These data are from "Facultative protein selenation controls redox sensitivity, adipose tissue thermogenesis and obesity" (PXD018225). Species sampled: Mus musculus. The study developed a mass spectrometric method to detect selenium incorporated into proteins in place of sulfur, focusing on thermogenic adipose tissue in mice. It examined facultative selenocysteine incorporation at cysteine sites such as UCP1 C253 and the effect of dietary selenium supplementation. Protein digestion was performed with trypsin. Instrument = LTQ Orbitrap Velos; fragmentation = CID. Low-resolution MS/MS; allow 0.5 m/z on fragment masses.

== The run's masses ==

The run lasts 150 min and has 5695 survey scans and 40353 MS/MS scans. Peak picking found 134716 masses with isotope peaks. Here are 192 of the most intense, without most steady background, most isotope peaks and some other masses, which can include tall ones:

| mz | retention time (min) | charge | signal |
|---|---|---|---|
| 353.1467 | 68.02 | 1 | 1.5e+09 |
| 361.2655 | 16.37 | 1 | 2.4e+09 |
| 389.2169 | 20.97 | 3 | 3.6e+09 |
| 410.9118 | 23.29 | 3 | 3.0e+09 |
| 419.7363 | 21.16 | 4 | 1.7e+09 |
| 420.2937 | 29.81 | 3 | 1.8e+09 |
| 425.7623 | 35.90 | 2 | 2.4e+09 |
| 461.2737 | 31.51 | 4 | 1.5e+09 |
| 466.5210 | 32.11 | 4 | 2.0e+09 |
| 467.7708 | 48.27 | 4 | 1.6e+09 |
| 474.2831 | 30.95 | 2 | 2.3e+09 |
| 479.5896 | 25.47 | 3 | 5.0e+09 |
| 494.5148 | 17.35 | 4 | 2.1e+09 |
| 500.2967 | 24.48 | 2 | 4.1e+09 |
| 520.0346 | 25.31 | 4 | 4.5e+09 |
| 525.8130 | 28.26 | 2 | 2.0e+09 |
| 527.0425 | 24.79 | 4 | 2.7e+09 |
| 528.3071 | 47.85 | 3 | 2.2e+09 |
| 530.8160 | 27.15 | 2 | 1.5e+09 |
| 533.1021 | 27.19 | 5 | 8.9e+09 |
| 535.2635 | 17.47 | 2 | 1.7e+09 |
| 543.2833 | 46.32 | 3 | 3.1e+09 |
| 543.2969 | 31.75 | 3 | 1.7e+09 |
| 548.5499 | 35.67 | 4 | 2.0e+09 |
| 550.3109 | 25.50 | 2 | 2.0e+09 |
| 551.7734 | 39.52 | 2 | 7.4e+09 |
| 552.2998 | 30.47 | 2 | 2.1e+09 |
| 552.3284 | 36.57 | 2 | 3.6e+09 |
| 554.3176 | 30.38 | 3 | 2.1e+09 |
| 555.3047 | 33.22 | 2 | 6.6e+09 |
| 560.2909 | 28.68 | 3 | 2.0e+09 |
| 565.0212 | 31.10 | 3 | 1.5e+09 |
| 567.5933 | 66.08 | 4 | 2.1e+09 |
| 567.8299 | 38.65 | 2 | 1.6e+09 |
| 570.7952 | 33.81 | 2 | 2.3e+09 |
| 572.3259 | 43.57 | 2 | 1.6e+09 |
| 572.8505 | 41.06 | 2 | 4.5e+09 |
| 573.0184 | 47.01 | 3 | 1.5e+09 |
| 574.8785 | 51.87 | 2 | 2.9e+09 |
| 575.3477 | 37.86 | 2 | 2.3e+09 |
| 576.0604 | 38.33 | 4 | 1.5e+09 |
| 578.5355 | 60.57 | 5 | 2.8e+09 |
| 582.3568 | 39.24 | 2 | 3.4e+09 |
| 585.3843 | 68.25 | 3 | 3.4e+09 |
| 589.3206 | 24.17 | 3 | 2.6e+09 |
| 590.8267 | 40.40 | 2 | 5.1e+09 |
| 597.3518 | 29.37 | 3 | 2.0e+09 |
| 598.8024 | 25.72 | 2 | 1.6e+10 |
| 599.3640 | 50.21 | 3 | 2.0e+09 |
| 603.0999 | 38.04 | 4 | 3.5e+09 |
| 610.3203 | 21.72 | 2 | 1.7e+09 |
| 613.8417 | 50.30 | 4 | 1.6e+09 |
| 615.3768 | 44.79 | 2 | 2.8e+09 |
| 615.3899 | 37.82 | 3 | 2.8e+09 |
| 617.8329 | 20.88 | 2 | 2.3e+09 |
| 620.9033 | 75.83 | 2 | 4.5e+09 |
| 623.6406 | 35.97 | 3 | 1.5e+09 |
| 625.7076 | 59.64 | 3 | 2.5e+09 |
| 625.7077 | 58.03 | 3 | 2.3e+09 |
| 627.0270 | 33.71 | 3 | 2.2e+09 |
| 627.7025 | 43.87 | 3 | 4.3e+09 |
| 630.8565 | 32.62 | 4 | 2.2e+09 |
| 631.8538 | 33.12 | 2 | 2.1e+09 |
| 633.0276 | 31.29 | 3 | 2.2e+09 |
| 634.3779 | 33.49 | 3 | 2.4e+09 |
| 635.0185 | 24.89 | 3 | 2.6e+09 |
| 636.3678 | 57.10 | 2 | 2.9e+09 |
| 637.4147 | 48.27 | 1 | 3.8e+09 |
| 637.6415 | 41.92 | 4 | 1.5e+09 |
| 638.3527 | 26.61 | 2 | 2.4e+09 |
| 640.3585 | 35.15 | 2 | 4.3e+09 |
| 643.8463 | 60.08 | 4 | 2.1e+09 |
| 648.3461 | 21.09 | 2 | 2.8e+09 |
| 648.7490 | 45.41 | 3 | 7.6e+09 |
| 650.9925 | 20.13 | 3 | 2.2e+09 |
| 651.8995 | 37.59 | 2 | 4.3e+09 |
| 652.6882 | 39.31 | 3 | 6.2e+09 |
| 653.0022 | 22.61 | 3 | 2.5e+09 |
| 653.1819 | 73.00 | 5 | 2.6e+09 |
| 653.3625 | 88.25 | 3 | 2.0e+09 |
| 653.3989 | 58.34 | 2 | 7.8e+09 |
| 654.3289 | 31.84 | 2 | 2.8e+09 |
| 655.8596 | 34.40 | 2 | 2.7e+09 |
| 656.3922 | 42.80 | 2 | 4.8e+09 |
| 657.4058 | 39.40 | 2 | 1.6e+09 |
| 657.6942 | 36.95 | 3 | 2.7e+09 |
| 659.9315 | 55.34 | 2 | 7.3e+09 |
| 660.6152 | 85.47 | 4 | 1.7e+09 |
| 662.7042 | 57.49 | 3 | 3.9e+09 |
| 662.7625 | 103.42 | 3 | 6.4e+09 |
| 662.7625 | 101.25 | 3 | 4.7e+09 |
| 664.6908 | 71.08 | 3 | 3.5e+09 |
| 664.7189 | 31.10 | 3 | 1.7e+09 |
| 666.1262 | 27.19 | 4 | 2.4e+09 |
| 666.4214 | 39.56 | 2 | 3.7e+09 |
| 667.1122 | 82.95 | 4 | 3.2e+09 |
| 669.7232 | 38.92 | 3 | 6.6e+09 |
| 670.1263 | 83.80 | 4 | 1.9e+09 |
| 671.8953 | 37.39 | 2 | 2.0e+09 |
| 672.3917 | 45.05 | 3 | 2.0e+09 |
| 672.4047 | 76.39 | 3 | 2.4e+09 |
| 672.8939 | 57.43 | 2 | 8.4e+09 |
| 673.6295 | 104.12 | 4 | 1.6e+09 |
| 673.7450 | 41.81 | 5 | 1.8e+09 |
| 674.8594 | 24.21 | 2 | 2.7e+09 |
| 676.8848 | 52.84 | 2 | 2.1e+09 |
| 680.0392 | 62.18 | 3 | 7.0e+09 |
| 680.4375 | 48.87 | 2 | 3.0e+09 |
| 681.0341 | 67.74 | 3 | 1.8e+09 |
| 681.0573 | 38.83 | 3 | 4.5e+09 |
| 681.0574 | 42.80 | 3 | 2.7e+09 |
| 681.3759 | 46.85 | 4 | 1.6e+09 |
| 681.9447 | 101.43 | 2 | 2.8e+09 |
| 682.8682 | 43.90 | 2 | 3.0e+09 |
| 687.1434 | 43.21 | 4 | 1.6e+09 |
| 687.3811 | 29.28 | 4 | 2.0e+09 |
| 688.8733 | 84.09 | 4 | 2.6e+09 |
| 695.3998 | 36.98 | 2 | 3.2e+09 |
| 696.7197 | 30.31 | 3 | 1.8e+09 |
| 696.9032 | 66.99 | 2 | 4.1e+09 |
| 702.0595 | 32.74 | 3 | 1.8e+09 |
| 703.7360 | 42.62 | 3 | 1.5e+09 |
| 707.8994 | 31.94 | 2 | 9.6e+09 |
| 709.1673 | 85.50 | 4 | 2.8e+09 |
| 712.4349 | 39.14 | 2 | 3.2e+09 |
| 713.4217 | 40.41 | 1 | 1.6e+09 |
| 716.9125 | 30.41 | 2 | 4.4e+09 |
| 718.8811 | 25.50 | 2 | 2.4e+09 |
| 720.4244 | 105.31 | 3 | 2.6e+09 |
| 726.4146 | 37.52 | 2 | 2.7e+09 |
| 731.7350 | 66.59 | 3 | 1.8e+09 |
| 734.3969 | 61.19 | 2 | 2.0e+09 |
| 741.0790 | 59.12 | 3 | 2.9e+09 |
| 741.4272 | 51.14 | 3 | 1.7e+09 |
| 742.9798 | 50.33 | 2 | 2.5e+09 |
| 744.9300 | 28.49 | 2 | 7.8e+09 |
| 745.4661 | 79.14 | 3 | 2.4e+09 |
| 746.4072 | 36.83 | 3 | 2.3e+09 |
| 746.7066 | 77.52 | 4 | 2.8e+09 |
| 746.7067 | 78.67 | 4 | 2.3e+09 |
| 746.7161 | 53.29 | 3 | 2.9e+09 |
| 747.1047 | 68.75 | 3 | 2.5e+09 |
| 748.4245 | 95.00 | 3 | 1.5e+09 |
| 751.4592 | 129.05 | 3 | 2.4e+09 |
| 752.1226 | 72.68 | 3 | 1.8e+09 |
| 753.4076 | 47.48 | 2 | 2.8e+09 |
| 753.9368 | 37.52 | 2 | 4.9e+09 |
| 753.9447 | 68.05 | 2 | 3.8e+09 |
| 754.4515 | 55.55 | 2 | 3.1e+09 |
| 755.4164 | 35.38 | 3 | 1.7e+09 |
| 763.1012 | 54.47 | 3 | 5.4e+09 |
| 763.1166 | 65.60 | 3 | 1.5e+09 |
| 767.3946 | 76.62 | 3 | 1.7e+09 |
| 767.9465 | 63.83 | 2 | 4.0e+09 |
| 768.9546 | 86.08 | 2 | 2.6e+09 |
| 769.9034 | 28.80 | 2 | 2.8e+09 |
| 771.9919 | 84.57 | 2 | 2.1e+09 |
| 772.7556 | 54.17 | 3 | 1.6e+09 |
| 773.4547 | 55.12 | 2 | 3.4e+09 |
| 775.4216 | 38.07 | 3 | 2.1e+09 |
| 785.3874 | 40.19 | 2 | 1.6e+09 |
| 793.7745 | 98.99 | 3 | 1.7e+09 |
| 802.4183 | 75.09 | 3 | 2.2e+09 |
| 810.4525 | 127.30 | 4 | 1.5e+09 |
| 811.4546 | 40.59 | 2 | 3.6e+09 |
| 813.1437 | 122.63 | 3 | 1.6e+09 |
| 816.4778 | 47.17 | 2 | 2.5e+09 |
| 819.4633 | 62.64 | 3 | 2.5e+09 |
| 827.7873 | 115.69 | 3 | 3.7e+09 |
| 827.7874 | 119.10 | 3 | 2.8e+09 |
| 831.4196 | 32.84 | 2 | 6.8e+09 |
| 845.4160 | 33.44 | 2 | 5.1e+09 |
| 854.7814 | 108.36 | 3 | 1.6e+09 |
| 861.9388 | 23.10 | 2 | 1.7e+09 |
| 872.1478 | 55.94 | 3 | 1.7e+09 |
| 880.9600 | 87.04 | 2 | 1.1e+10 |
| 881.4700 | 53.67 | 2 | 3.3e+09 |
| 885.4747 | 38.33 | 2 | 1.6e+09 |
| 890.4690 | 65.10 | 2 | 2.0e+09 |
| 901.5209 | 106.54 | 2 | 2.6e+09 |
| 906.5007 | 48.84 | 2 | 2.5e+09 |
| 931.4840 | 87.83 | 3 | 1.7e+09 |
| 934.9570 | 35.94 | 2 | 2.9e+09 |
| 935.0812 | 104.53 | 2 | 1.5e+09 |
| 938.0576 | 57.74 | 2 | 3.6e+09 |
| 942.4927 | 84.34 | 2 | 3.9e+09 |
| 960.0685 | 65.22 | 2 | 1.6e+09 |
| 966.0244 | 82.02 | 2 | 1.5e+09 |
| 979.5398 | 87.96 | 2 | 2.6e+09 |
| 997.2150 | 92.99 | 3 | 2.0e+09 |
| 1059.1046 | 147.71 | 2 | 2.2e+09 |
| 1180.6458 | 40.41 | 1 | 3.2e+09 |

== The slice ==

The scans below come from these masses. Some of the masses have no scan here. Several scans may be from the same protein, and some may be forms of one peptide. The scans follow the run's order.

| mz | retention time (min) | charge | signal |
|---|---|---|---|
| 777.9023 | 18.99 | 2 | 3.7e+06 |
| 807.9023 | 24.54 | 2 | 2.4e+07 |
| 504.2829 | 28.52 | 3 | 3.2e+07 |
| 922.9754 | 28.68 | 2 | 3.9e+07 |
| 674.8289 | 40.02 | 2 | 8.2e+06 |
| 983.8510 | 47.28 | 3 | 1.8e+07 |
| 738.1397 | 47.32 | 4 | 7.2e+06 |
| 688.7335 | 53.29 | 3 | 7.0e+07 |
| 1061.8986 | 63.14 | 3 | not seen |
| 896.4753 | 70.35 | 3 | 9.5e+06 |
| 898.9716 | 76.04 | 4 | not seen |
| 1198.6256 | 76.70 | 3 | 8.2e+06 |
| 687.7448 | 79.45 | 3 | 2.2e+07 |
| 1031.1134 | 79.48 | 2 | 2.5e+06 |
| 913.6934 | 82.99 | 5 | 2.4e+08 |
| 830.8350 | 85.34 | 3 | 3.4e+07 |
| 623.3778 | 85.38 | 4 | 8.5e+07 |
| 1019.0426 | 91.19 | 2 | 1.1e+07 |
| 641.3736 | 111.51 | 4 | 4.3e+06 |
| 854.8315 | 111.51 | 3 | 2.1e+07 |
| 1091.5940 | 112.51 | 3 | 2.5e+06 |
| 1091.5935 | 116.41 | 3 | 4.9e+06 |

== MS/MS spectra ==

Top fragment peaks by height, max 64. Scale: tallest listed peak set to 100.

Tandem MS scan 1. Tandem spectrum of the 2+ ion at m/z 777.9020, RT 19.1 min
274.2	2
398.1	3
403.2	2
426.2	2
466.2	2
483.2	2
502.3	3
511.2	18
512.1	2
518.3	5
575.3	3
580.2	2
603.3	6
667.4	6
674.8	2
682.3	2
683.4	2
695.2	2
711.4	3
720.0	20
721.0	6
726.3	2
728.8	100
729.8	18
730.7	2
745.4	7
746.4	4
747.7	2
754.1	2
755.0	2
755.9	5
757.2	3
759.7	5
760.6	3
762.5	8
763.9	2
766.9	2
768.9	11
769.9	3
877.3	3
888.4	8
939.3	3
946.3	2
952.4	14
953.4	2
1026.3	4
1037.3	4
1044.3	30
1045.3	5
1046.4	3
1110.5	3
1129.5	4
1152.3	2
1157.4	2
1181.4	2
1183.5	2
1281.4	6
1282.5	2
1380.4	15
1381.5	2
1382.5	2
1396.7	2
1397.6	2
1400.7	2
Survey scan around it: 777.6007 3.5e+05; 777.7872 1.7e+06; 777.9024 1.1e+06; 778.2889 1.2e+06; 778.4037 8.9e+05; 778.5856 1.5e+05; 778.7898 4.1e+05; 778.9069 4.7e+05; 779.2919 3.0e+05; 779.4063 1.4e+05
Peptide: (tmt)-GSAGTPGMPGSPGPR - firm, 99%
Interpreted peaks:
274.2	2	n/a
398.1	3	n/a
403.2	2	n/a
426.2	2	y4
466.2	2	n/a
483.2	2	n/a
502.3	3	b4
511.2	18	n/a
512.1	2	n/a
518.3	5	n/a
575.3	3	a5
580.2	2	n/a
603.3	6	b5
667.4	6	y7
674.8	2	n/a
682.3	2	b6-H2O
683.4	2	n/a
695.2	2	n/a
711.4	3	n/a
720.0	20	n/a
721.0	6	n/a
726.3	2	n/a
728.8	100	n/a
729.8	18	n/a
730.7	2	n/a
745.4	7	n/a
746.4	4	n/a
747.7	2	n/a
754.1	2	n/a
755.0	2	n/a
755.9	5	n/a
757.2	3	n/a
759.7	5	n/a
760.6	3	n/a
762.5	8	n/a
763.9	2	n/a
766.9	2	n/a
768.9	11	p-H2O++
769.9	3	n/a
877.3	3	n/a
888.4	8	b8
939.3	3	n/a
946.3	2	n/a
952.4	14	y10
953.4	2	y10 isotope
1026.3	4	n/a
1037.3	4	n/a
1044.3	30	n/a
1045.3	5	n/a
1046.4	3	n/a
1110.5	3	y12
1129.5	4	b11
1152.3	2	n/a
1157.4	2	n/a
1181.4	2	n/a
1183.5	2	n/a
1281.4	6	n/a
1282.5	2	n/a
1380.4	15	n/a
1381.5	2	n/a
1382.5	2	n/a
1396.7	2	n/a
1397.6	2	n/a
1400.7	2	n/a

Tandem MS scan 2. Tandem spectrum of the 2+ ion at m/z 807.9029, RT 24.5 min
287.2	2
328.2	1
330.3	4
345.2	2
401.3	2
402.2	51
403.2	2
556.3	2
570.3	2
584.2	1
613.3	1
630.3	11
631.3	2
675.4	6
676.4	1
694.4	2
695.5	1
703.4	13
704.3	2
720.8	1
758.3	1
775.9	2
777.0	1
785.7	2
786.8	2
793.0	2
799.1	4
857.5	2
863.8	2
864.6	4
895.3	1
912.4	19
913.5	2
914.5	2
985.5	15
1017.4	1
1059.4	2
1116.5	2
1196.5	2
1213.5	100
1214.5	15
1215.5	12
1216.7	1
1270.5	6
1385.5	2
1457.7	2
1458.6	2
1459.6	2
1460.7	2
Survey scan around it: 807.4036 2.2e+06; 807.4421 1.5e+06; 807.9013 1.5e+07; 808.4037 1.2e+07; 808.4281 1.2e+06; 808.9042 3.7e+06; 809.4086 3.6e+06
Peptide: (tmt)-GDPGFPGQPGMP(ox)GR - fair, 80% / (tmt)-GDPGFPGQPGM(ox)PGR - speculative, 20%
Interpreted peaks under the best match:
287.2	2	n/a
328.2	1	n/a
330.3	4	n/a
345.2	2	y3
401.3	2	n/a
402.2	51	b2
403.2	2	b2 isotope
556.3	2	n/a
570.3	2	n/a
584.2	1	n/a
613.3	1	n/a
630.3	11	y6
631.3	2	y6 isotope
675.4	6	a5
676.4	1	n/a
694.4	2	n/a
695.5	1	n/a
703.4	13	b5
704.3	2	b5 isotope
720.8	1	n/a
758.3	1	n/a
775.9	2	n/a
777.0	1	n/a
785.7	2	n/a
786.8	2	n/a
793.0	2	n/a
799.1	4	p-H2O++
857.5	2	n/a
863.8	2	n/a
864.6	4	n/a
895.3	1	n/a
912.4	19	y9
913.5	2	y9 isotope
914.5	2	n/a
985.5	15	b8
1017.4	1	n/a
1059.4	2	n/a
1116.5	2	n/a
1196.5	2	n/a
1213.5	100	y12
1214.5	15	y12 isotope
1215.5	12	n/a
1216.7	1	n/a
1270.5	6	b11
1385.5	2	n/a
1457.7	2	n/a
1458.6	2	n/a
1459.6	2	n/a
1460.7	2	n/a

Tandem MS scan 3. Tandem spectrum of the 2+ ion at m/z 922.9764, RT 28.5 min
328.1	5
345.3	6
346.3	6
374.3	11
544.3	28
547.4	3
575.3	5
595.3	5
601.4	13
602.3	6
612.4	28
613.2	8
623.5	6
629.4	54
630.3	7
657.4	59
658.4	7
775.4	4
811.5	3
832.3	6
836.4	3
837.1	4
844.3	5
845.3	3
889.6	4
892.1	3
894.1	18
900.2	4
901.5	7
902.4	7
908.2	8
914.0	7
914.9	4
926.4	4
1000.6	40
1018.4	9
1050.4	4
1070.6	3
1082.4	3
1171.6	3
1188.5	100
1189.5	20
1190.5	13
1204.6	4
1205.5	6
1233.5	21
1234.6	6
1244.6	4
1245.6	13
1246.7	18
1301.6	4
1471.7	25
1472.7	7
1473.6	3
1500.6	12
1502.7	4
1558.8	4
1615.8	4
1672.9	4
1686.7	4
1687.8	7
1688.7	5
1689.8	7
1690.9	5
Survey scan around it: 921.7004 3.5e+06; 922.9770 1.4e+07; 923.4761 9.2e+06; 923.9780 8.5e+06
Peptide: (tmt)-GSP(ox)GIPGDSGYPGLP(ox)GR - fair, 75%
Interpreted peaks:
328.1	5	y3-NH3
345.3	6	y3
346.3	6	a2
374.3	11	b2
544.3	28	b4
547.4	3	n/a
575.3	5	n/a
595.3	5	y6-NH3
601.4	13	n/a
602.3	6	n/a
612.4	28	y6
613.2	8	y6 isotope
623.5	6	n/a
629.4	54	a5
630.3	7	n/a
657.4	59	b5
658.4	7	b5 isotope
775.4	4	y7
811.5	3	b7
832.3	6	y8
836.4	3	n/a
837.1	4	n/a
844.3	5	n/a
845.3	3	n/a
889.6	4	n/a
892.1	3	n/a
894.1	18	n/a
900.2	4	n/a
901.5	7	y9-H2O
902.4	7	n/a
908.2	8	n/a
914.0	7	p-H2O++
914.9	4	n/a
926.4	4	b8
1000.6	40	n/a
1018.4	9	n/a
1050.4	4	n/a
1070.6	3	b10
1082.4	3	n/a
1171.6	3	y12-NH3
1188.5	100	y12
1189.5	20	y12 isotope
1190.5	13	n/a
1204.6	4	n/a
1205.5	6	n/a
1233.5	21	b11
1234.6	6	b11 isotope
1244.6	4	n/a
1245.6	13	n/a
1246.7	18	n/a
1301.6	4	y13
1471.7	25	y15
1472.7	7	y15 isotope
1473.6	3	n/a
1500.6	12	b14
1502.7	4	n/a
1558.8	4	y16
1615.8	4	n/a
1672.9	4	n/a
1686.7	4	n/a
1687.8	7	n/a
1688.7	5	n/a
1689.8	7	n/a
1690.9	5	n/a

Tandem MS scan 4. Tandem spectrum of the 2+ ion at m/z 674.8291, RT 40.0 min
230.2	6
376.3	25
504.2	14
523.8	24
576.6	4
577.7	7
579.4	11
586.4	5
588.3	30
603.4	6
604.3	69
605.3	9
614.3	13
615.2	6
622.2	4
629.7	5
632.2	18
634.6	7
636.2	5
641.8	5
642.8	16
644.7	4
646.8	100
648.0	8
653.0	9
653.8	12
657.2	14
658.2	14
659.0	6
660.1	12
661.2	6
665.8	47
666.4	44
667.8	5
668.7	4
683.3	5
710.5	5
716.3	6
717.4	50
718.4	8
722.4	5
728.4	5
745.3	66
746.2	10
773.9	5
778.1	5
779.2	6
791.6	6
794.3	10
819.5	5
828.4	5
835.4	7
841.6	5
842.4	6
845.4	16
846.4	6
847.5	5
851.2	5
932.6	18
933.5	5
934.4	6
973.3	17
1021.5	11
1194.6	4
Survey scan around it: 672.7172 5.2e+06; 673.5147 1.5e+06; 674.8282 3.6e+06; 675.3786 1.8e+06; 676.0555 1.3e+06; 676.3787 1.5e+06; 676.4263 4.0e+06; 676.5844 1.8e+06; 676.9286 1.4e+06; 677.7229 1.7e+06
Peptide: (ac)-MENSQLC(nem)K(tmt) - firm, 99%
Interpreted peaks:
230.2	6	n/a
376.3	25	y1
504.2	14	b4
523.8	24	y6++
576.6	4	n/a
577.7	7	n/a
579.4	11	y7-H2O++
586.4	5	y2-H2O
588.3	30	y7++
603.4	6	n/a
604.3	69	y2
605.3	9	y2 isotope
614.3	13	b5-H2O
615.2	6	n/a
622.2	4	n/a
629.7	5	n/a
632.2	18	b5
634.6	7	n/a
636.2	5	n/a
641.8	5	n/a
642.8	16	n/a
644.7	4	n/a
646.8	100	n/a
648.0	8	n/a
653.0	9	n/a
653.8	12	n/a
657.2	14	n/a
658.2	14	n/a
659.0	6	n/a
660.1	12	n/a
661.2	6	n/a
665.8	47	p-H2O++
666.4	44	n/a
667.8	5	n/a
668.7	4	n/a
683.3	5	n/a
710.5	5	n/a
716.3	6	n/a
717.4	50	y3
718.4	8	y3 isotope
722.4	5	n/a
728.4	5	b6-NH3
745.3	66	b6
746.2	10	b6 isotope
773.9	5	n/a
778.1	5	n/a
779.2	6	n/a
791.6	6	n/a
794.3	10	n/a
819.5	5	n/a
828.4	5	y4-NH3
835.4	7	n/a
841.6	5	n/a
842.4	6	n/a
845.4	16	y4
846.4	6	y4 isotope
847.5	5	n/a
851.2	5	n/a
932.6	18	y5
933.5	5	y5 isotope
934.4	6	n/a
973.3	17	b7
1021.5	11	n/a
1194.6	4	n/a

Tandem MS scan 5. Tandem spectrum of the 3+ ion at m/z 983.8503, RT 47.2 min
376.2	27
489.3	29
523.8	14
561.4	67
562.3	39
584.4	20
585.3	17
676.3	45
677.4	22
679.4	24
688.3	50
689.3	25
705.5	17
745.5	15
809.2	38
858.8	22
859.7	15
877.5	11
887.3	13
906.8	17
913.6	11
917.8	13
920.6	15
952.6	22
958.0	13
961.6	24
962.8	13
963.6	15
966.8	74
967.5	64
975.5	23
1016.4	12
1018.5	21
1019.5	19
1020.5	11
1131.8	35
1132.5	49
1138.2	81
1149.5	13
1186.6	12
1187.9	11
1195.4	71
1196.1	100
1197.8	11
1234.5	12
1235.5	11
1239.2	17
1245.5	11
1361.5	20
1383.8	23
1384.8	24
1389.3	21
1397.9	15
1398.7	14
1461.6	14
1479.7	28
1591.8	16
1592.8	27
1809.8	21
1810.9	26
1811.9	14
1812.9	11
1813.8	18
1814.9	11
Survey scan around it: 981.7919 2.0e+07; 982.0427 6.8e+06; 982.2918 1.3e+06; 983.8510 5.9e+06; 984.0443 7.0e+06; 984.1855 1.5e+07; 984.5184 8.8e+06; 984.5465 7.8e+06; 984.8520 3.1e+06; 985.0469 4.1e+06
Peptide: (tmt)-TEIDK(tmt)PSQMQVTDVQDN(deam)SISVR - good, 95%
Interpreted peaks:
376.2	27	n/a
489.3	29	n/a
523.8	14	n/a
561.4	67	y5
562.3	39	n/a
584.4	20	n/a
585.3	17	n/a
676.3	45	y6
677.4	22	y6 isotope
679.4	24	b8++
688.3	50	b4
689.3	25	b4 isotope
705.5	17	n/a
745.5	15	n/a
809.2	38	b10++
858.8	22	b11++
859.7	15	n/a
877.5	11	n/a
887.3	13	n/a
906.8	17	n/a
913.6	11	n/a
917.8	13	n/a
920.6	15	n/a
952.6	22	n/a
958.0	13	n/a
961.6	24	n/a
962.8	13	n/a
963.6	15	n/a
966.8	74	b13++
967.5	64	n/a
975.5	23	n/a
1016.4	12	b14++
1018.5	21	y9
1019.5	19	n/a
1020.5	11	n/a
1131.8	35	y18++
1132.5	49	n/a
1138.2	81	n/a
1149.5	13	n/a
1186.6	12	n/a
1187.9	11	n/a
1195.4	71	b17++
1196.1	100	n/a
1197.8	11	n/a
1234.5	12	y11
1235.5	11	y11 isotope
1239.2	17	n/a
1245.5	11	y20++
1361.5	20	n/a
1383.8	23	n/a
1384.8	24	n/a
1389.3	21	n/a
1397.9	15	n/a
1398.7	14	n/a
1461.6	14	y13
1479.7	28	n/a
1591.8	16	n/a
1592.8	27	y14
1809.8	21	n/a
1810.9	26	n/a
1811.9	14	n/a
1812.9	11	n/a
1813.8	18	n/a
1814.9	11	n/a

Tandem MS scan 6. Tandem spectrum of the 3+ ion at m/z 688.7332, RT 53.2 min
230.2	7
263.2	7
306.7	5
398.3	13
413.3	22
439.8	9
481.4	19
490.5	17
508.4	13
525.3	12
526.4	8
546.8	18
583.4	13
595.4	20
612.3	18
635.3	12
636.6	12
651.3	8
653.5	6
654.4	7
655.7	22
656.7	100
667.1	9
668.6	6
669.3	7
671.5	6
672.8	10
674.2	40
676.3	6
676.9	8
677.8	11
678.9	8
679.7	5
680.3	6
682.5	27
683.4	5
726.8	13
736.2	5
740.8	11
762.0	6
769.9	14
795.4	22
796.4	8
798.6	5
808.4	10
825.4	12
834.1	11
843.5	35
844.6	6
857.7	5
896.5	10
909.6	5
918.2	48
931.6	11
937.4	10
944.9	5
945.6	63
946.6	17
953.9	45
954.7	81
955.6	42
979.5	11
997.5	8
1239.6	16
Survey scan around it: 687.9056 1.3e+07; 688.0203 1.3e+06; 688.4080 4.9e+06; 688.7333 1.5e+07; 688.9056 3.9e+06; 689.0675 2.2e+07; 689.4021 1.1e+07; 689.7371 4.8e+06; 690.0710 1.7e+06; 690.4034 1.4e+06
Peptide: (tmt)-PAQGVITTLENVSPPRR - firm, 99%
Interpreted peaks:
230.2	7	n/a
263.2	7	y4++
306.7	5	y5++
398.3	13	b2
413.3	22	y7++
439.8	9	n/a
481.4	19	n/a
490.5	17	b8-H2O++
508.4	13	b3-H2O or y4-NH3
525.3	12	y4
526.4	8	n/a
546.8	18	b9-H2O++
583.4	13	b4
595.4	20	y5-NH3
612.3	18	y5
635.3	12	y11++
636.6	12	n/a
651.3	8	n/a
653.5	6	n/a
654.4	7	a5
655.7	22	n/a
656.7	100	n/a
667.1	9	n/a
668.6	6	b11-H2O++
669.3	7	n/a
671.5	6	n/a
672.8	10	n/a
674.2	40	n/a
676.3	6	n/a
676.9	8	n/a
677.8	11	b11++
678.9	8	n/a
679.7	5	n/a
680.3	6	n/a
682.5	27	b5
683.4	5	b5 isotope
726.8	13	b12++
736.2	5	n/a
740.8	11	n/a
762.0	6	n/a
769.9	14	y14++
795.4	22	b6
796.4	8	b6 isotope
798.6	5	n/a
808.4	10	y7-NH3
825.4	12	y7
834.1	11	y15++
843.5	35	n/a
844.6	6	n/a
857.7	5	n/a
896.5	10	b7
909.6	5	n/a
918.2	48	n/a
931.6	11	n/a
937.4	10	y8-NH3 or b16-NH3++
944.9	5	n/a
945.6	63	b16++
946.6	17	n/a
953.9	45	n/a
954.7	81	y8
955.6	42	y8 isotope
979.5	11	n/a
997.5	8	b8
1239.6	16	b10

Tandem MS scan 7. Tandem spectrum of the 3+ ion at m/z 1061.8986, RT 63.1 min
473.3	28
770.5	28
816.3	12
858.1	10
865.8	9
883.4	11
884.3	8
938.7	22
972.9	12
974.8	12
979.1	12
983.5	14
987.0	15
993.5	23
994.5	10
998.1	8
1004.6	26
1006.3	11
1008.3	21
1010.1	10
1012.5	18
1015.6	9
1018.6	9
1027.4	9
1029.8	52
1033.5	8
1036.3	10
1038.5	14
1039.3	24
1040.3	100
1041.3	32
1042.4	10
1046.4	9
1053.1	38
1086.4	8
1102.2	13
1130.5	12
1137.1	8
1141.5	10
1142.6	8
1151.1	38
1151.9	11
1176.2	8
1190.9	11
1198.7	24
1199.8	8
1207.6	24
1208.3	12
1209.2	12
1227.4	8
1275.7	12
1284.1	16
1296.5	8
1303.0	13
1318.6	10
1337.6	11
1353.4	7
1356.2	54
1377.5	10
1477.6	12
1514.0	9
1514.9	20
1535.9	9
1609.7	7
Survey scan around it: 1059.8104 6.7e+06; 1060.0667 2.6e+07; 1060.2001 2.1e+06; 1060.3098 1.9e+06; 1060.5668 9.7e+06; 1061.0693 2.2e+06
Peptide: (tmt)-TVYQYQC(nem)TTWK(tmt)GEELPAEPK(tmt) - firm, 98%
Interpreted peaks:
473.3	28	y2
770.5	28	y5
816.3	12	n/a
858.1	10	n/a
865.8	9	n/a
883.4	11	y6
884.3	8	y6 isotope
938.7	22	n/a
972.9	12	n/a
974.8	12	n/a
979.1	12	n/a
983.5	14	n/a
987.0	15	n/a
993.5	23	b11++
994.5	10	n/a
998.1	8	n/a
1004.6	26	n/a
1006.3	11	n/a
1008.3	21	n/a
1010.1	10	n/a
1012.5	18	b6 or y7
1015.6	9	n/a
1018.6	9	n/a
1027.4	9	n/a
1029.8	52	n/a
1033.5	8	n/a
1036.3	10	n/a
1038.5	14	n/a
1039.3	24	n/a
1040.3	100	n/a
1041.3	32	n/a
1042.4	10	n/a
1046.4	9	n/a
1053.1	38	n/a
1086.4	8	n/a
1102.2	13	n/a
1130.5	12	n/a
1137.1	8	n/a
1141.5	10	y8 or y15-H2O++
1142.6	8	n/a
1151.1	38	n/a
1151.9	11	n/a
1176.2	8	n/a
1190.9	11	n/a
1198.7	24	y9 or b15-H2O++
1199.8	8	n/a
1207.6	24	b15++
1208.3	12	n/a
1209.2	12	n/a
1227.4	8	n/a
1275.7	12	n/a
1284.1	16	n/a
1296.5	8	n/a
1303.0	13	n/a
1318.6	10	n/a
1337.6	11	n/a
1353.4	7	n/a
1356.2	54	b18++
1377.5	10	n/a
1477.6	12	n/a
1514.0	9	n/a
1514.9	20	n/a
1535.9	9	n/a
1609.7	7	n/a

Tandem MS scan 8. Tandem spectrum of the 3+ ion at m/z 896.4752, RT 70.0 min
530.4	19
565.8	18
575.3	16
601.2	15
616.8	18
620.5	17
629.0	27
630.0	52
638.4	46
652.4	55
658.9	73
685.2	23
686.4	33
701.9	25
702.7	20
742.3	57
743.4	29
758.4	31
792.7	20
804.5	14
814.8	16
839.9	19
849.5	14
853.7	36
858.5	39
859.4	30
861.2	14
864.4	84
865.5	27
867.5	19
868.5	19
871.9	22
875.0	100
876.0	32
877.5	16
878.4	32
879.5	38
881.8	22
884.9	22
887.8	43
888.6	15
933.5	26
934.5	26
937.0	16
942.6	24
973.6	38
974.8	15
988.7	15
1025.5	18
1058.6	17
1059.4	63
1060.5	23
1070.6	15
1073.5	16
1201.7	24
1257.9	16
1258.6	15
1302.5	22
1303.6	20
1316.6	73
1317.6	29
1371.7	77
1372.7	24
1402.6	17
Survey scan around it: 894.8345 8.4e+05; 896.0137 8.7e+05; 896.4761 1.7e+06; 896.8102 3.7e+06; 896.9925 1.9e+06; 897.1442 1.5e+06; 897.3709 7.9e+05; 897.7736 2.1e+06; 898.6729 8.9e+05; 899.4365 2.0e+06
Peptide: (tmt)-VVPLPGPP(ox)GAAGLP(ox)GSP(ox)GFP(ox)GPQGDR - speculative, 25% / (tmt)-VVPLP(ox)GPPGAAGLP(ox)GSP(ox)GFP(ox)GPQGDR - speculative, 10%
Interpreted peaks under the best match:
530.4	19	y10++ or b9++
565.8	18	n/a
575.3	16	n/a
601.2	15	n/a
616.8	18	n/a
620.5	17	n/a
629.0	27	y6
630.0	52	n/a
638.4	46	b4
652.4	55	n/a
658.9	73	y13++
685.2	23	n/a
686.4	33	b13++
701.9	25	n/a
702.7	20	n/a
742.3	57	y7
743.4	29	y7 isotope
758.4	31	n/a
792.7	20	n/a
804.5	14	n/a
814.8	16	y17++ or b16++
839.9	19	n/a
849.5	14	n/a
853.7	36	n/a
858.5	39	n/a
859.4	30	n/a
861.2	14	n/a
864.4	84	n/a
865.5	27	n/a
867.5	19	n/a
868.5	19	n/a
871.9	22	n/a
875.0	100	n/a
876.0	32	n/a
877.5	16	n/a
878.4	32	n/a
879.5	38	n/a
881.8	22	n/a
884.9	22	n/a
887.8	43	n/a
888.6	15	n/a
933.5	26	n/a
934.5	26	n/a
937.0	16	n/a
942.6	24	n/a
973.6	38	b19++
974.8	15	n/a
988.7	15	n/a
1025.5	18	y22++
1058.6	17	b21++
1059.4	63	y10
1060.5	23	y10 isotope
1070.6	15	n/a
1073.5	16	n/a
1201.7	24	b11
1257.9	16	n/a
1258.6	15	b12
1302.5	22	n/a
1303.6	20	n/a
1316.6	73	y13
1317.6	29	y13 isotope
1371.7	77	b13
1372.7	24	b13 isotope
1402.6	17	n/a

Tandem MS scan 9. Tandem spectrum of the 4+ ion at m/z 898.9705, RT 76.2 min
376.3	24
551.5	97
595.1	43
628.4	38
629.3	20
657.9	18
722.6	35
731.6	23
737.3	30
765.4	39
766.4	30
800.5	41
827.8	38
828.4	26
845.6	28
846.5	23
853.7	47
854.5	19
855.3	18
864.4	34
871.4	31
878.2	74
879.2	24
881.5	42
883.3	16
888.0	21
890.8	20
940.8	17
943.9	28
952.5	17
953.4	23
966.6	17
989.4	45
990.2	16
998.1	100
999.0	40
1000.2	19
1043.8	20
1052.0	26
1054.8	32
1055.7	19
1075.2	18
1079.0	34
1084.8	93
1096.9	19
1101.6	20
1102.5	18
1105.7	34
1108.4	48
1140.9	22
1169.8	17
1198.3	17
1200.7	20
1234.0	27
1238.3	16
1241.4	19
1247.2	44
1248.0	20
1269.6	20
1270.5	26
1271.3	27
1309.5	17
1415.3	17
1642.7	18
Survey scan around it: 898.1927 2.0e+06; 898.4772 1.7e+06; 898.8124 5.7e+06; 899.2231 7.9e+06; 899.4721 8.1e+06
Peptide: (tmt)-QK(tmt)TGLDSPTGFDSSDITANSFTVHWVAPR - firm, 99%
Interpreted peaks:
376.3	24	n/a
551.5	97	b6++
595.1	43	b7++
628.4	38	y5
629.3	20	y5 isotope
657.9	18	n/a
722.6	35	b10++
731.6	23	n/a
737.3	30	n/a
765.4	39	y6
766.4	30	n/a
800.5	41	n/a
827.8	38	n/a
828.4	26	n/a
845.6	28	a4
846.5	23	n/a
853.7	47	b12++
854.5	19	n/a
855.3	18	n/a
864.4	34	y7
871.4	31	n/a
878.2	74	n/a
879.2	24	n/a
881.5	42	n/a
883.3	16	n/a
888.0	21	n/a
890.8	20	n/a
940.8	17	b14++
943.9	28	n/a
952.5	17	n/a
953.4	23	n/a
966.6	17	n/a
989.4	45	n/a
990.2	16	n/a
998.1	100	b15++
999.0	40	n/a
1000.2	19	n/a
1043.8	20	n/a
1052.0	26	n/a
1054.8	32	b16++
1055.7	19	n/a
1075.2	18	n/a
1079.0	34	n/a
1084.8	93	n/a
1096.9	19	n/a
1101.6	20	b6
1102.5	18	n/a
1105.7	34	n/a
1108.4	48	n/a
1140.9	22	b18++
1169.8	17	n/a
1198.3	17	n/a
1200.7	20	n/a
1234.0	27	n/a
1238.3	16	n/a
1241.4	19	b20++
1247.2	44	n/a
1248.0	20	n/a
1269.6	20	n/a
1270.5	26	n/a
1271.3	27	n/a
1309.5	17	n/a
1415.3	17	n/a
1642.7	18	n/a

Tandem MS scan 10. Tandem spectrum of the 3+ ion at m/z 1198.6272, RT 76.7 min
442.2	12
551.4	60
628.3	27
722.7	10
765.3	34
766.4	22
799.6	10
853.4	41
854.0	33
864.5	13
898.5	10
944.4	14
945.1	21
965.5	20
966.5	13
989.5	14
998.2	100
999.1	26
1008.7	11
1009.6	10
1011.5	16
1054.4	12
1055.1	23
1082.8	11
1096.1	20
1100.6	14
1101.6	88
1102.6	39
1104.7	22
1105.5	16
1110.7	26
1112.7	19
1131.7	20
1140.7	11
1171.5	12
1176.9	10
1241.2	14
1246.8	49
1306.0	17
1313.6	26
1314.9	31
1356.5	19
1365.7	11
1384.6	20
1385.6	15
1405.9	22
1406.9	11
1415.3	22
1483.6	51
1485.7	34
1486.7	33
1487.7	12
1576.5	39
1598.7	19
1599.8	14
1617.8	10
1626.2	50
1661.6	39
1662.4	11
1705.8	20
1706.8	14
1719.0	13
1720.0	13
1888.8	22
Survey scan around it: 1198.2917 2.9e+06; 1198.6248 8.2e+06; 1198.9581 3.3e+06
Peptide: (tmt)-QK(tmt)TGLDSPTGFDSSDITANSFTVHWVAPR with an M+1 precursor - good, 90%
Interpreted peaks:
442.2	12	y4
551.4	60	b6++
628.3	27	y5
722.7	10	b10++
765.3	34	y6
766.4	22	y6 isotope
799.6	10	n/a
853.4	41	b12++
854.0	33	n/a
864.5	13	y7
898.5	10	n/a
944.4	14	y17++
945.1	21	n/a
965.5	20	y8
966.5	13	y8 isotope
989.5	14	n/a
998.2	100	b15++
999.1	26	n/a
1008.7	11	n/a
1009.6	10	n/a
1011.5	16	n/a
1054.4	12	b16++
1055.1	23	n/a
1082.8	11	n/a
1096.1	20	b17-H2O++
1100.6	14	n/a
1101.6	88	b6
1102.6	39	b6 isotope
1104.7	22	n/a
1105.5	16	n/a
1110.7	26	n/a
1112.7	19	y9
1131.7	20	b18-H2O++
1140.7	11	b18++
1171.5	12	n/a
1176.9	10	n/a
1241.2	14	b20++
1246.8	49	y23++
1306.0	17	n/a
1313.6	26	y11
1314.9	31	b21++
1356.5	19	n/a
1365.7	11	n/a
1384.6	20	y12
1385.6	15	y12 isotope
1405.9	22	n/a
1406.9	11	n/a
1415.3	22	n/a
1483.6	51	b24++
1485.7	34	y13
1486.7	33	y13 isotope
1487.7	12	n/a
1576.5	39	b25++
1598.7	19	y14
1599.8	14	y14 isotope
1617.8	10	n/a
1626.2	50	b26++
1661.6	39	b27++
1662.4	11	n/a
1705.8	20	b12
1706.8	14	b12 isotope
1719.0	13	n/a
1720.0	13	n/a
1888.8	22	n/a

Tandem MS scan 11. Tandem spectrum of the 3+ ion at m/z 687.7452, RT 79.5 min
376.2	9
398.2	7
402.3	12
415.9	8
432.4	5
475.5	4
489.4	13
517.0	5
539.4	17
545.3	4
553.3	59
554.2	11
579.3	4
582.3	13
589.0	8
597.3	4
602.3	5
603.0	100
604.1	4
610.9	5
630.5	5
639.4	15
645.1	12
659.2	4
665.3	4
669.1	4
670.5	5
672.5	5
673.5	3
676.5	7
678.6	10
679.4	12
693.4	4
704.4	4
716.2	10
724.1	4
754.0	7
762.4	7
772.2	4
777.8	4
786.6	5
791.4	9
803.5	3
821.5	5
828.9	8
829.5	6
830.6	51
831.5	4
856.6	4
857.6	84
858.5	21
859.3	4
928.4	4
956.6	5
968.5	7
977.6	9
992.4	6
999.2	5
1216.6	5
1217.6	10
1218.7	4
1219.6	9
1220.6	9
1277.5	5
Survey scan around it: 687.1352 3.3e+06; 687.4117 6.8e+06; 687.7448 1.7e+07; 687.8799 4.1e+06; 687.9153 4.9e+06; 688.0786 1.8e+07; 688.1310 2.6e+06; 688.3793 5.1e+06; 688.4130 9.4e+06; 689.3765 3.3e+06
Peptide: (tmt)-GDPGEILGHVPGTLLK(tmt) - firm, 99%
Interpreted peaks:
376.2	9	y1
398.2	7	n/a
402.3	12	b2
415.9	8	n/a
432.4	5	n/a
475.5	4	n/a
489.4	13	y2
517.0	5	n/a
539.4	17	n/a
545.3	4	n/a
553.3	59	b9++
554.2	11	n/a
579.3	4	n/a
582.3	13	n/a
589.0	8	n/a
597.3	4	n/a
602.3	5	n/a
603.0	100	b10++
604.1	4	n/a
610.9	5	n/a
630.5	5	n/a
639.4	15	n/a
645.1	12	n/a
659.2	4	n/a
665.3	4	n/a
669.1	4	n/a
670.5	5	n/a
672.5	5	n/a
673.5	3	n/a
676.5	7	n/a
678.6	10	n/a
679.4	12	n/a
693.4	4	n/a
704.4	4	n/a
716.2	10	n/a
724.1	4	n/a
754.0	7	n/a
762.4	7	n/a
772.2	4	n/a
777.8	4	n/a
786.6	5	n/a
791.4	9	n/a
803.5	3	n/a
821.5	5	n/a
828.9	8	n/a
829.5	6	n/a
830.6	51	y14++
831.5	4	n/a
856.6	4	n/a
857.6	84	y6
858.5	21	y6 isotope
859.3	4	n/a
928.4	4	n/a
956.6	5	y7
968.5	7	b8
977.6	9	n/a
992.4	6	n/a
999.2	5	n/a
1216.6	5	n/a
1217.6	10	n/a
1218.7	4	n/a
1219.6	9	n/a
1220.6	9	n/a
1277.5	5	n/a

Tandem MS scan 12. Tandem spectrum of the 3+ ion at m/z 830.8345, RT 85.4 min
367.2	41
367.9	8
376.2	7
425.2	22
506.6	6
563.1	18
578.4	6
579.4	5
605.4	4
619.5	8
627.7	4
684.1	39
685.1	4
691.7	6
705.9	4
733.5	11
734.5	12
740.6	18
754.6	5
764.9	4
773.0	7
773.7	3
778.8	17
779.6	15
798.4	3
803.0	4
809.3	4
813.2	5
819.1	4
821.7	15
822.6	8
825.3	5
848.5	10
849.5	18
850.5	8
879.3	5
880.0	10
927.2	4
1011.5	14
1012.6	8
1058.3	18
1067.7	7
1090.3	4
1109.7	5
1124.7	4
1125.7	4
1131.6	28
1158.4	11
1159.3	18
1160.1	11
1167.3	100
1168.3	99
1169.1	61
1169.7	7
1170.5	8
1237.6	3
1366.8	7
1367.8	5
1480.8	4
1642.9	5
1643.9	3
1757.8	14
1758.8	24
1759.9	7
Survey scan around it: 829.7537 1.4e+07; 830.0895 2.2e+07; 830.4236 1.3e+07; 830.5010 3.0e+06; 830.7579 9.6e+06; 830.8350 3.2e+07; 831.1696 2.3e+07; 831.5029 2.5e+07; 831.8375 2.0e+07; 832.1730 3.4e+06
Peptide: (tmt)-FK(tmt)DIFQEIYDK(tmt)K(tmt) - firm, 99%
Interpreted peaks:
367.2	41	y2++
367.9	8	b2++
376.2	7	y1
425.2	22	b3++ or y3++
506.6	6	n/a
563.1	18	y5++
578.4	6	n/a
579.4	5	n/a
605.4	4	n/a
619.5	8	b6++
627.7	4	n/a
684.1	39	b7++
685.1	4	n/a
691.7	6	y7++
705.9	4	n/a
733.5	11	y2
734.5	12	b2
740.6	18	b8++
754.6	5	n/a
764.9	4	y8++
773.0	7	n/a
773.7	3	n/a
778.8	17	n/a
779.6	15	n/a
798.4	3	n/a
803.0	4	n/a
809.3	4	n/a
813.2	5	n/a
819.1	4	n/a
821.7	15	y9++
822.6	8	n/a
825.3	5	n/a
848.5	10	y3
849.5	18	b3
850.5	8	b3 isotope
879.3	5	n/a
880.0	10	n/a
927.2	4	n/a
1011.5	14	y4
1012.6	8	y4 isotope
1058.3	18	b11++
1067.7	7	n/a
1090.3	4	n/a
1109.7	5	b5
1124.7	4	y5
1125.7	4	y5 isotope
1131.6	28	n/a
1158.4	11	n/a
1159.3	18	n/a
1160.1	11	n/a
1167.3	100	n/a
1168.3	99	n/a
1169.1	61	n/a
1169.7	7	n/a
1170.5	8	n/a
1237.6	3	b6
1366.8	7	b7
1367.8	5	b7 isotope
1480.8	4	n/a
1642.9	5	b9
1643.9	3	b9 isotope
1757.8	14	b10
1758.8	24	n/a
1759.9	7	n/a

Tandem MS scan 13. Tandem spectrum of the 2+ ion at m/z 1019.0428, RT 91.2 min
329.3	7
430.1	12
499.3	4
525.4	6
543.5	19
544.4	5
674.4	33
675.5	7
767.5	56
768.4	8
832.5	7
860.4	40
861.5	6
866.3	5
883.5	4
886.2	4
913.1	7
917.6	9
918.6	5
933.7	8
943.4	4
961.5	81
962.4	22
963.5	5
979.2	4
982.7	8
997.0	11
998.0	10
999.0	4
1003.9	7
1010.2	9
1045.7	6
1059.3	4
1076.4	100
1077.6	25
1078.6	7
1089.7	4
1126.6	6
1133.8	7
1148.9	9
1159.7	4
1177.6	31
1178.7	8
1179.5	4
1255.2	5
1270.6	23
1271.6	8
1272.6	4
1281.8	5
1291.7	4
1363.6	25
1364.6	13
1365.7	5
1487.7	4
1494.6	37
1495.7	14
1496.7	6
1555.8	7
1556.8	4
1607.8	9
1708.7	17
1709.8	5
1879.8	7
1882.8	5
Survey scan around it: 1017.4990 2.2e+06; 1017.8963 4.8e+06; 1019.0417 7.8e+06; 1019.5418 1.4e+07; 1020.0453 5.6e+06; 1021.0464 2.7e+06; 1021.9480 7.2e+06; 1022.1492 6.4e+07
Peptide: (tmt)-VTIMWTPPDSVVSGYR - firm, 99%
Interpreted peaks:
329.3	7	b1
430.1	12	b2
499.3	4	n/a
525.4	6	b3-H2O
543.5	19	b3
544.4	5	b3 isotope
674.4	33	b4
675.5	7	b4 isotope
767.5	56	y7
768.4	8	y7 isotope
832.5	7	a5
860.4	40	b5
861.5	6	b5 isotope
866.3	5	n/a
883.5	4	n/a
886.2	4	n/a
913.1	7	n/a
917.6	9	n/a
918.6	5	n/a
933.7	8	n/a
943.4	4	b6-H2O
961.5	81	b6
962.4	22	n/a
963.5	5	n/a
979.2	4	n/a
982.7	8	n/a
997.0	11	n/a
998.0	10	n/a
999.0	4	n/a
1003.9	7	n/a
1010.2	9	p-H2O++
1045.7	6	n/a
1059.3	4	n/a
1076.4	100	y10
1077.6	25	y10 isotope
1078.6	7	n/a
1089.7	4	n/a
1126.6	6	n/a
1133.8	7	n/a
1148.9	9	n/a
1159.7	4	n/a
1177.6	31	y11
1178.7	8	y11 isotope
1179.5	4	n/a
1255.2	5	n/a
1270.6	23	b9
1271.6	8	b9 isotope
1272.6	4	n/a
1281.8	5	n/a
1291.7	4	n/a
1363.6	25	y12
1364.6	13	y12 isotope
1365.7	5	n/a
1487.7	4	n/a
1494.6	37	y13
1495.7	14	y13 isotope
1496.7	6	n/a
1555.8	7	b12
1556.8	4	b12 isotope
1607.8	9	y14
1708.7	17	y15
1709.8	5	y15 isotope
1879.8	7	n/a
1882.8	5	n/a

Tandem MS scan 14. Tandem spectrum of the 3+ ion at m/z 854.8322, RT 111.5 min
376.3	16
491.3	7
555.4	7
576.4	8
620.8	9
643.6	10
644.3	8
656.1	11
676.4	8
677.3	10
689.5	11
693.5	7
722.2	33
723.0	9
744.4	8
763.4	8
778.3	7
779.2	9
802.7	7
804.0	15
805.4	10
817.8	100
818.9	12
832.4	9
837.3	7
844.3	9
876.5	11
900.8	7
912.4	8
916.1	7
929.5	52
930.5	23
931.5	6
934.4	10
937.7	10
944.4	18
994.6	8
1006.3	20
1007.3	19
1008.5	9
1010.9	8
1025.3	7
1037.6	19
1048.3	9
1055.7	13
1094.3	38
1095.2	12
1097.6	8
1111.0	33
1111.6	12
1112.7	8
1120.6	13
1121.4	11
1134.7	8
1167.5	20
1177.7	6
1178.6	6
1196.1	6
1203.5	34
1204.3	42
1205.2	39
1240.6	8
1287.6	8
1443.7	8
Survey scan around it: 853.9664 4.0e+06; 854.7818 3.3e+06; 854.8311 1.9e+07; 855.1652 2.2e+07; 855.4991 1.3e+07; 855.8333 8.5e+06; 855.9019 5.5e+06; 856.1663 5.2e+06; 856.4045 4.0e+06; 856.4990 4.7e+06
Peptide: (tmt)-IFGESIMIGVK(tmt)PC(nem)IDK(tmt) - firm, 99%
Interpreted peaks:
376.3	16	y1
491.3	7	y2
555.4	7	n/a
576.4	8	n/a
620.8	9	n/a
643.6	10	n/a
644.3	8	n/a
656.1	11	n/a
676.4	8	b4
677.3	10	n/a
689.5	11	n/a
693.5	7	y7++
722.2	33	y8++
723.0	9	n/a
744.4	8	n/a
763.4	8	b5
778.3	7	n/a
779.2	9	n/a
802.7	7	n/a
804.0	15	n/a
805.4	10	n/a
817.8	100	b11++
818.9	12	n/a
832.4	9	y4
837.3	7	n/a
844.3	9	y10++
876.5	11	b6
900.8	7	y11++
912.4	8	y5-NH3
916.1	7	n/a
929.5	52	y5
930.5	23	y5 isotope
931.5	6	n/a
934.4	10	n/a
937.7	10	n/a
944.4	18	y12++
994.6	8	n/a
1006.3	20	n/a
1007.3	19	n/a
1008.5	9	n/a
1010.9	8	n/a
1025.3	7	n/a
1037.6	19	y14++
1048.3	9	n/a
1055.7	13	n/a
1094.3	38	b15++
1095.2	12	n/a
1097.6	8	n/a
1111.0	33	y15++
1111.6	12	n/a
1112.7	8	n/a
1120.6	13	b8
1121.4	11	b8 isotope
1134.7	8	n/a
1167.5	20	n/a
1177.7	6	b9
1178.6	6	b9 isotope
1196.1	6	n/a
1203.5	34	n/a
1204.3	42	n/a
1205.2	39	n/a
1240.6	8	n/a
1287.6	8	n/a
1443.7	8	n/a

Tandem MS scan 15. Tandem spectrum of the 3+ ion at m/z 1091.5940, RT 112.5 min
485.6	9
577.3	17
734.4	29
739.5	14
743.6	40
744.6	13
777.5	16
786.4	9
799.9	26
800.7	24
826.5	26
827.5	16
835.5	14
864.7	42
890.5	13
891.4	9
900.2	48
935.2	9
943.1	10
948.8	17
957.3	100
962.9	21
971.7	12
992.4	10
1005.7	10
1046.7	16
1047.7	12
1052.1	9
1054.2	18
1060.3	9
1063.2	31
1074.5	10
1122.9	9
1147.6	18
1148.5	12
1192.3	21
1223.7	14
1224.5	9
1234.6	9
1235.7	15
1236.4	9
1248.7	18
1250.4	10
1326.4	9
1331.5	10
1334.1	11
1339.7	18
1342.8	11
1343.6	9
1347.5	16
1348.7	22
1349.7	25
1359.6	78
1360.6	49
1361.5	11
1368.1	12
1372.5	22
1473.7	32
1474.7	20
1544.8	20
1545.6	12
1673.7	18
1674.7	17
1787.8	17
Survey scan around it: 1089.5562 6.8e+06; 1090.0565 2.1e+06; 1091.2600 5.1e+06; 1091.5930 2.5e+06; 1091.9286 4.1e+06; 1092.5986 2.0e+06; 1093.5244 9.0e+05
Peptide: (tmt)-VVTPLSPPTNLHLEAN(deam)PDTGVLTVSWER - speculative, 35% / (tmt)-VVTPLSPPTNLHLEANPDTGVLTVSWER with an M+1 precursor - speculative, 35%
Interpreted peaks under the best match:
485.6	9	n/a
577.3	17	y4
734.4	29	n/a
739.5	14	b5
743.6	40	b12++
744.6	13	n/a
777.5	16	y6
786.4	9	n/a
799.9	26	b13++
800.7	24	n/a
826.5	26	b6
827.5	16	b6 isotope
835.5	14	n/a
864.7	42	b14++
890.5	13	y7
891.4	9	y7 isotope
900.2	48	b15++
935.2	9	n/a
943.1	10	n/a
948.8	17	n/a
957.3	100	b16++
962.9	21	y17++
971.7	12	n/a
992.4	10	n/a
1005.7	10	n/a
1046.7	16	n/a
1047.7	12	n/a
1052.1	9	n/a
1054.2	18	n/a
1060.3	9	n/a
1063.2	31	n/a
1074.5	10	n/a
1122.9	9	n/a
1147.6	18	y10
1148.5	12	y10 isotope
1192.3	21	b21++
1223.7	14	n/a
1224.5	9	n/a
1234.6	9	n/a
1235.7	15	b10
1236.4	9	n/a
1248.7	18	b22++
1250.4	10	n/a
1326.4	9	n/a
1331.5	10	n/a
1334.1	11	n/a
1339.7	18	b24-H2O++
1342.8	11	n/a
1343.6	9	n/a
1347.5	16	n/a
1348.7	22	b24++ or b11
1349.7	25	n/a
1359.6	78	y12
1360.6	49	y12 isotope
1361.5	11	n/a
1368.1	12	n/a
1372.5	22	n/a
1473.7	32	n/a
1474.7	20	y13
1544.8	20	n/a
1545.6	12	n/a
1673.7	18	n/a
1674.7	17	n/a
1787.8	17	y16

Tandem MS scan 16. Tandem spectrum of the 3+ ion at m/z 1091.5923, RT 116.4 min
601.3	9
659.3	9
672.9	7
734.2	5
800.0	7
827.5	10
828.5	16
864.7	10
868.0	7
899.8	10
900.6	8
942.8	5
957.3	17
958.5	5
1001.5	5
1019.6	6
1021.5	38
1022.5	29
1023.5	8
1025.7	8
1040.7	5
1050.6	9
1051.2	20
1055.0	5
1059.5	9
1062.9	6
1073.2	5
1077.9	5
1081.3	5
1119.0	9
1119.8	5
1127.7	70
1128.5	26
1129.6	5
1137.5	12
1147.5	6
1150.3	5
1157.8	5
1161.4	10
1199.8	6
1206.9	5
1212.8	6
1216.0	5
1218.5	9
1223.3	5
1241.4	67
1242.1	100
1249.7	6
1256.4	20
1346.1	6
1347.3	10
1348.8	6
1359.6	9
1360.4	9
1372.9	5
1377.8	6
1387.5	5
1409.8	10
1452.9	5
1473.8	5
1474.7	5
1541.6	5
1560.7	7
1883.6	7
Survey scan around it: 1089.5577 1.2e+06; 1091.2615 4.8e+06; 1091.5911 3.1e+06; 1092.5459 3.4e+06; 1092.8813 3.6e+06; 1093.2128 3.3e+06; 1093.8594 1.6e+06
Peptide: (tmt)-VVTPLSPPTNLHLEAN(deam)PDTGVLTVSWER - speculative, 20% / (tmt)-VVTPLSPPTNLHLEANPDTGVLTVSWER with an M+1 precursor - speculative, 20%
Interpreted peaks under the best match:
601.3	9	n/a
659.3	9	y5-NH3
672.9	7	n/a
734.2	5	n/a
800.0	7	b13++
827.5	10	n/a
828.5	16	n/a
864.7	10	b14++
868.0	7	n/a
899.8	10	n/a
900.6	8	n/a
942.8	5	n/a
957.3	17	n/a
958.5	5	n/a
1001.5	5	n/a
1019.6	6	y18++
1021.5	38	n/a
1022.5	29	n/a
1023.5	8	n/a
1025.7	8	n/a
1040.7	5	n/a
1050.6	9	n/a
1051.2	20	n/a
1055.0	5	n/a
1059.5	9	n/a
1062.9	6	n/a
1073.2	5	n/a
1077.9	5	n/a
1081.3	5	n/a
1119.0	9	n/a
1119.8	5	n/a
1127.7	70	n/a
1128.5	26	n/a
1129.6	5	n/a
1137.5	12	n/a
1147.5	6	y10
1150.3	5	n/a
1157.8	5	n/a
1161.4	10	n/a
1199.8	6	n/a
1206.9	5	n/a
1212.8	6	n/a
1216.0	5	n/a
1218.5	9	n/a
1223.3	5	n/a
1241.4	67	n/a
1242.1	100	n/a
1249.7	6	n/a
1256.4	20	n/a
1346.1	6	n/a
1347.3	10	n/a
1348.8	6	n/a
1359.6	9	y12
1360.4	9	y12 isotope
1372.9	5	y25++
1377.8	6	n/a
1387.5	5	n/a
1409.8	10	n/a
1452.9	5	n/a
1473.8	5	n/a
1474.7	5	y13
1541.6	5	n/a
1560.7	7	n/a
1883.6	7	n/a

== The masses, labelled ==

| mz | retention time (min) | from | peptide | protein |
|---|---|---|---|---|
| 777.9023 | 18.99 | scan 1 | (tmt)-GSAGTPGMPGSPGPR | Col4a1 |
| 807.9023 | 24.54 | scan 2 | (tmt)-GDPGFPGQPGMP(ox)GR (site uncertain) | Col4a1 |
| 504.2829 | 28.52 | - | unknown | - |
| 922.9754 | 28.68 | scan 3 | (tmt)-GSP(ox)GIPGDSGYPGLP(ox)GR (uncertain) | Col4a1, if the peptide is right |
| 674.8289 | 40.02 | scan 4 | (ac)-MENSQLC(nem)K(tmt) | Hnrnpa0 |
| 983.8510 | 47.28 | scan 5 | (tmt)-TEIDK(tmt)PSQMQVTDVQDN(deam)SISVR | Fn1 |
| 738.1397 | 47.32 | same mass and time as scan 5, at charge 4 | (tmt)-TEIDK(tmt)PSQMQVTDVQDN(deam)SISVR | Fn1 |
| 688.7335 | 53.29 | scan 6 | (tmt)-PAQGVITTLENVSPPRR | Fn1 |
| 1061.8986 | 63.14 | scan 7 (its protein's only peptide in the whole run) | (tmt)-TVYQYQC(nem)TTWK(tmt)GEELPAEPK(tmt) | Ptprc (rests on one peptide) |
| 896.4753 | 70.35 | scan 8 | (tmt)-VVPLPGPP(ox)GAAGLP(ox)GSP(ox)GFP(ox)GPQGDR (only a guess) | Col4a1, if the peptide is right |
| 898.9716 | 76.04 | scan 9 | (tmt)-QK(tmt)TGLDSPTGFDSSDITANSFTVHWVAPR | Fn1 |
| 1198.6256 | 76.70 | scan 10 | (tmt)-QK(tmt)TGLDSPTGFDSSDITANSFTVHWVAPR with an M+1 precursor | Fn1 |
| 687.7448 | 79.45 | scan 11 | (tmt)-GDPGEILGHVPGTLLK(tmt) | Col4a1 |
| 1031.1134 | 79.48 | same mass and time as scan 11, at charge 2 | (tmt)-GDPGEILGHVPGTLLK(tmt) | Col4a1 |
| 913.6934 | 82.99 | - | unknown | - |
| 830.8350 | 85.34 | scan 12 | (tmt)-FK(tmt)DIFQEIYDK(tmt)K(tmt) | Idh1 |
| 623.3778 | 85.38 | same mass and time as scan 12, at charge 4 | (tmt)-FK(tmt)DIFQEIYDK(tmt)K(tmt) | Idh1 |
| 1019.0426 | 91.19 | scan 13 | (tmt)-VTIMWTPPDSVVSGYR | Fn1 |
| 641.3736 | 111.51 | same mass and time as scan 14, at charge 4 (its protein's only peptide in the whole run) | (tmt)-IFGESIMIGVK(tmt)PC(nem)IDK(tmt) | Nup35 (rests on one peptide) |
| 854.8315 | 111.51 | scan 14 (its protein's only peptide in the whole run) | (tmt)-IFGESIMIGVK(tmt)PC(nem)IDK(tmt) | Nup35 (rests on one peptide) |
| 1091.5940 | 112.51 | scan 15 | (tmt)-VVTPLSPPTNLHLEAN(deam)PDTGVLTVSWER (only a guess) | Fn1, if the peptide is right |
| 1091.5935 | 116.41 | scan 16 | (tmt)-VVTPLSPPTNLHLEAN(deam)PDTGVLTVSWER (only a guess) | Fn1, if the peptide is right |

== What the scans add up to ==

- Scans 1, 2 and 11: 3 peptides of Collagen alpha-1(IV) chain (Col4a1, P02463). These scans cover residues 157-172, 544-557 and 1085-1099 of its 1669 residues. Scans 3 and 8 may belong here too.
- Scans 5, 6, 9, 10 and 13: 4 peptides of Fibronectin (Fn1, P11276). These scans cover residues 922-937, 1444-1472, 1630-1651 and 1893-1909 of its 2477 residues. Scans 15 and 16 may belong here too.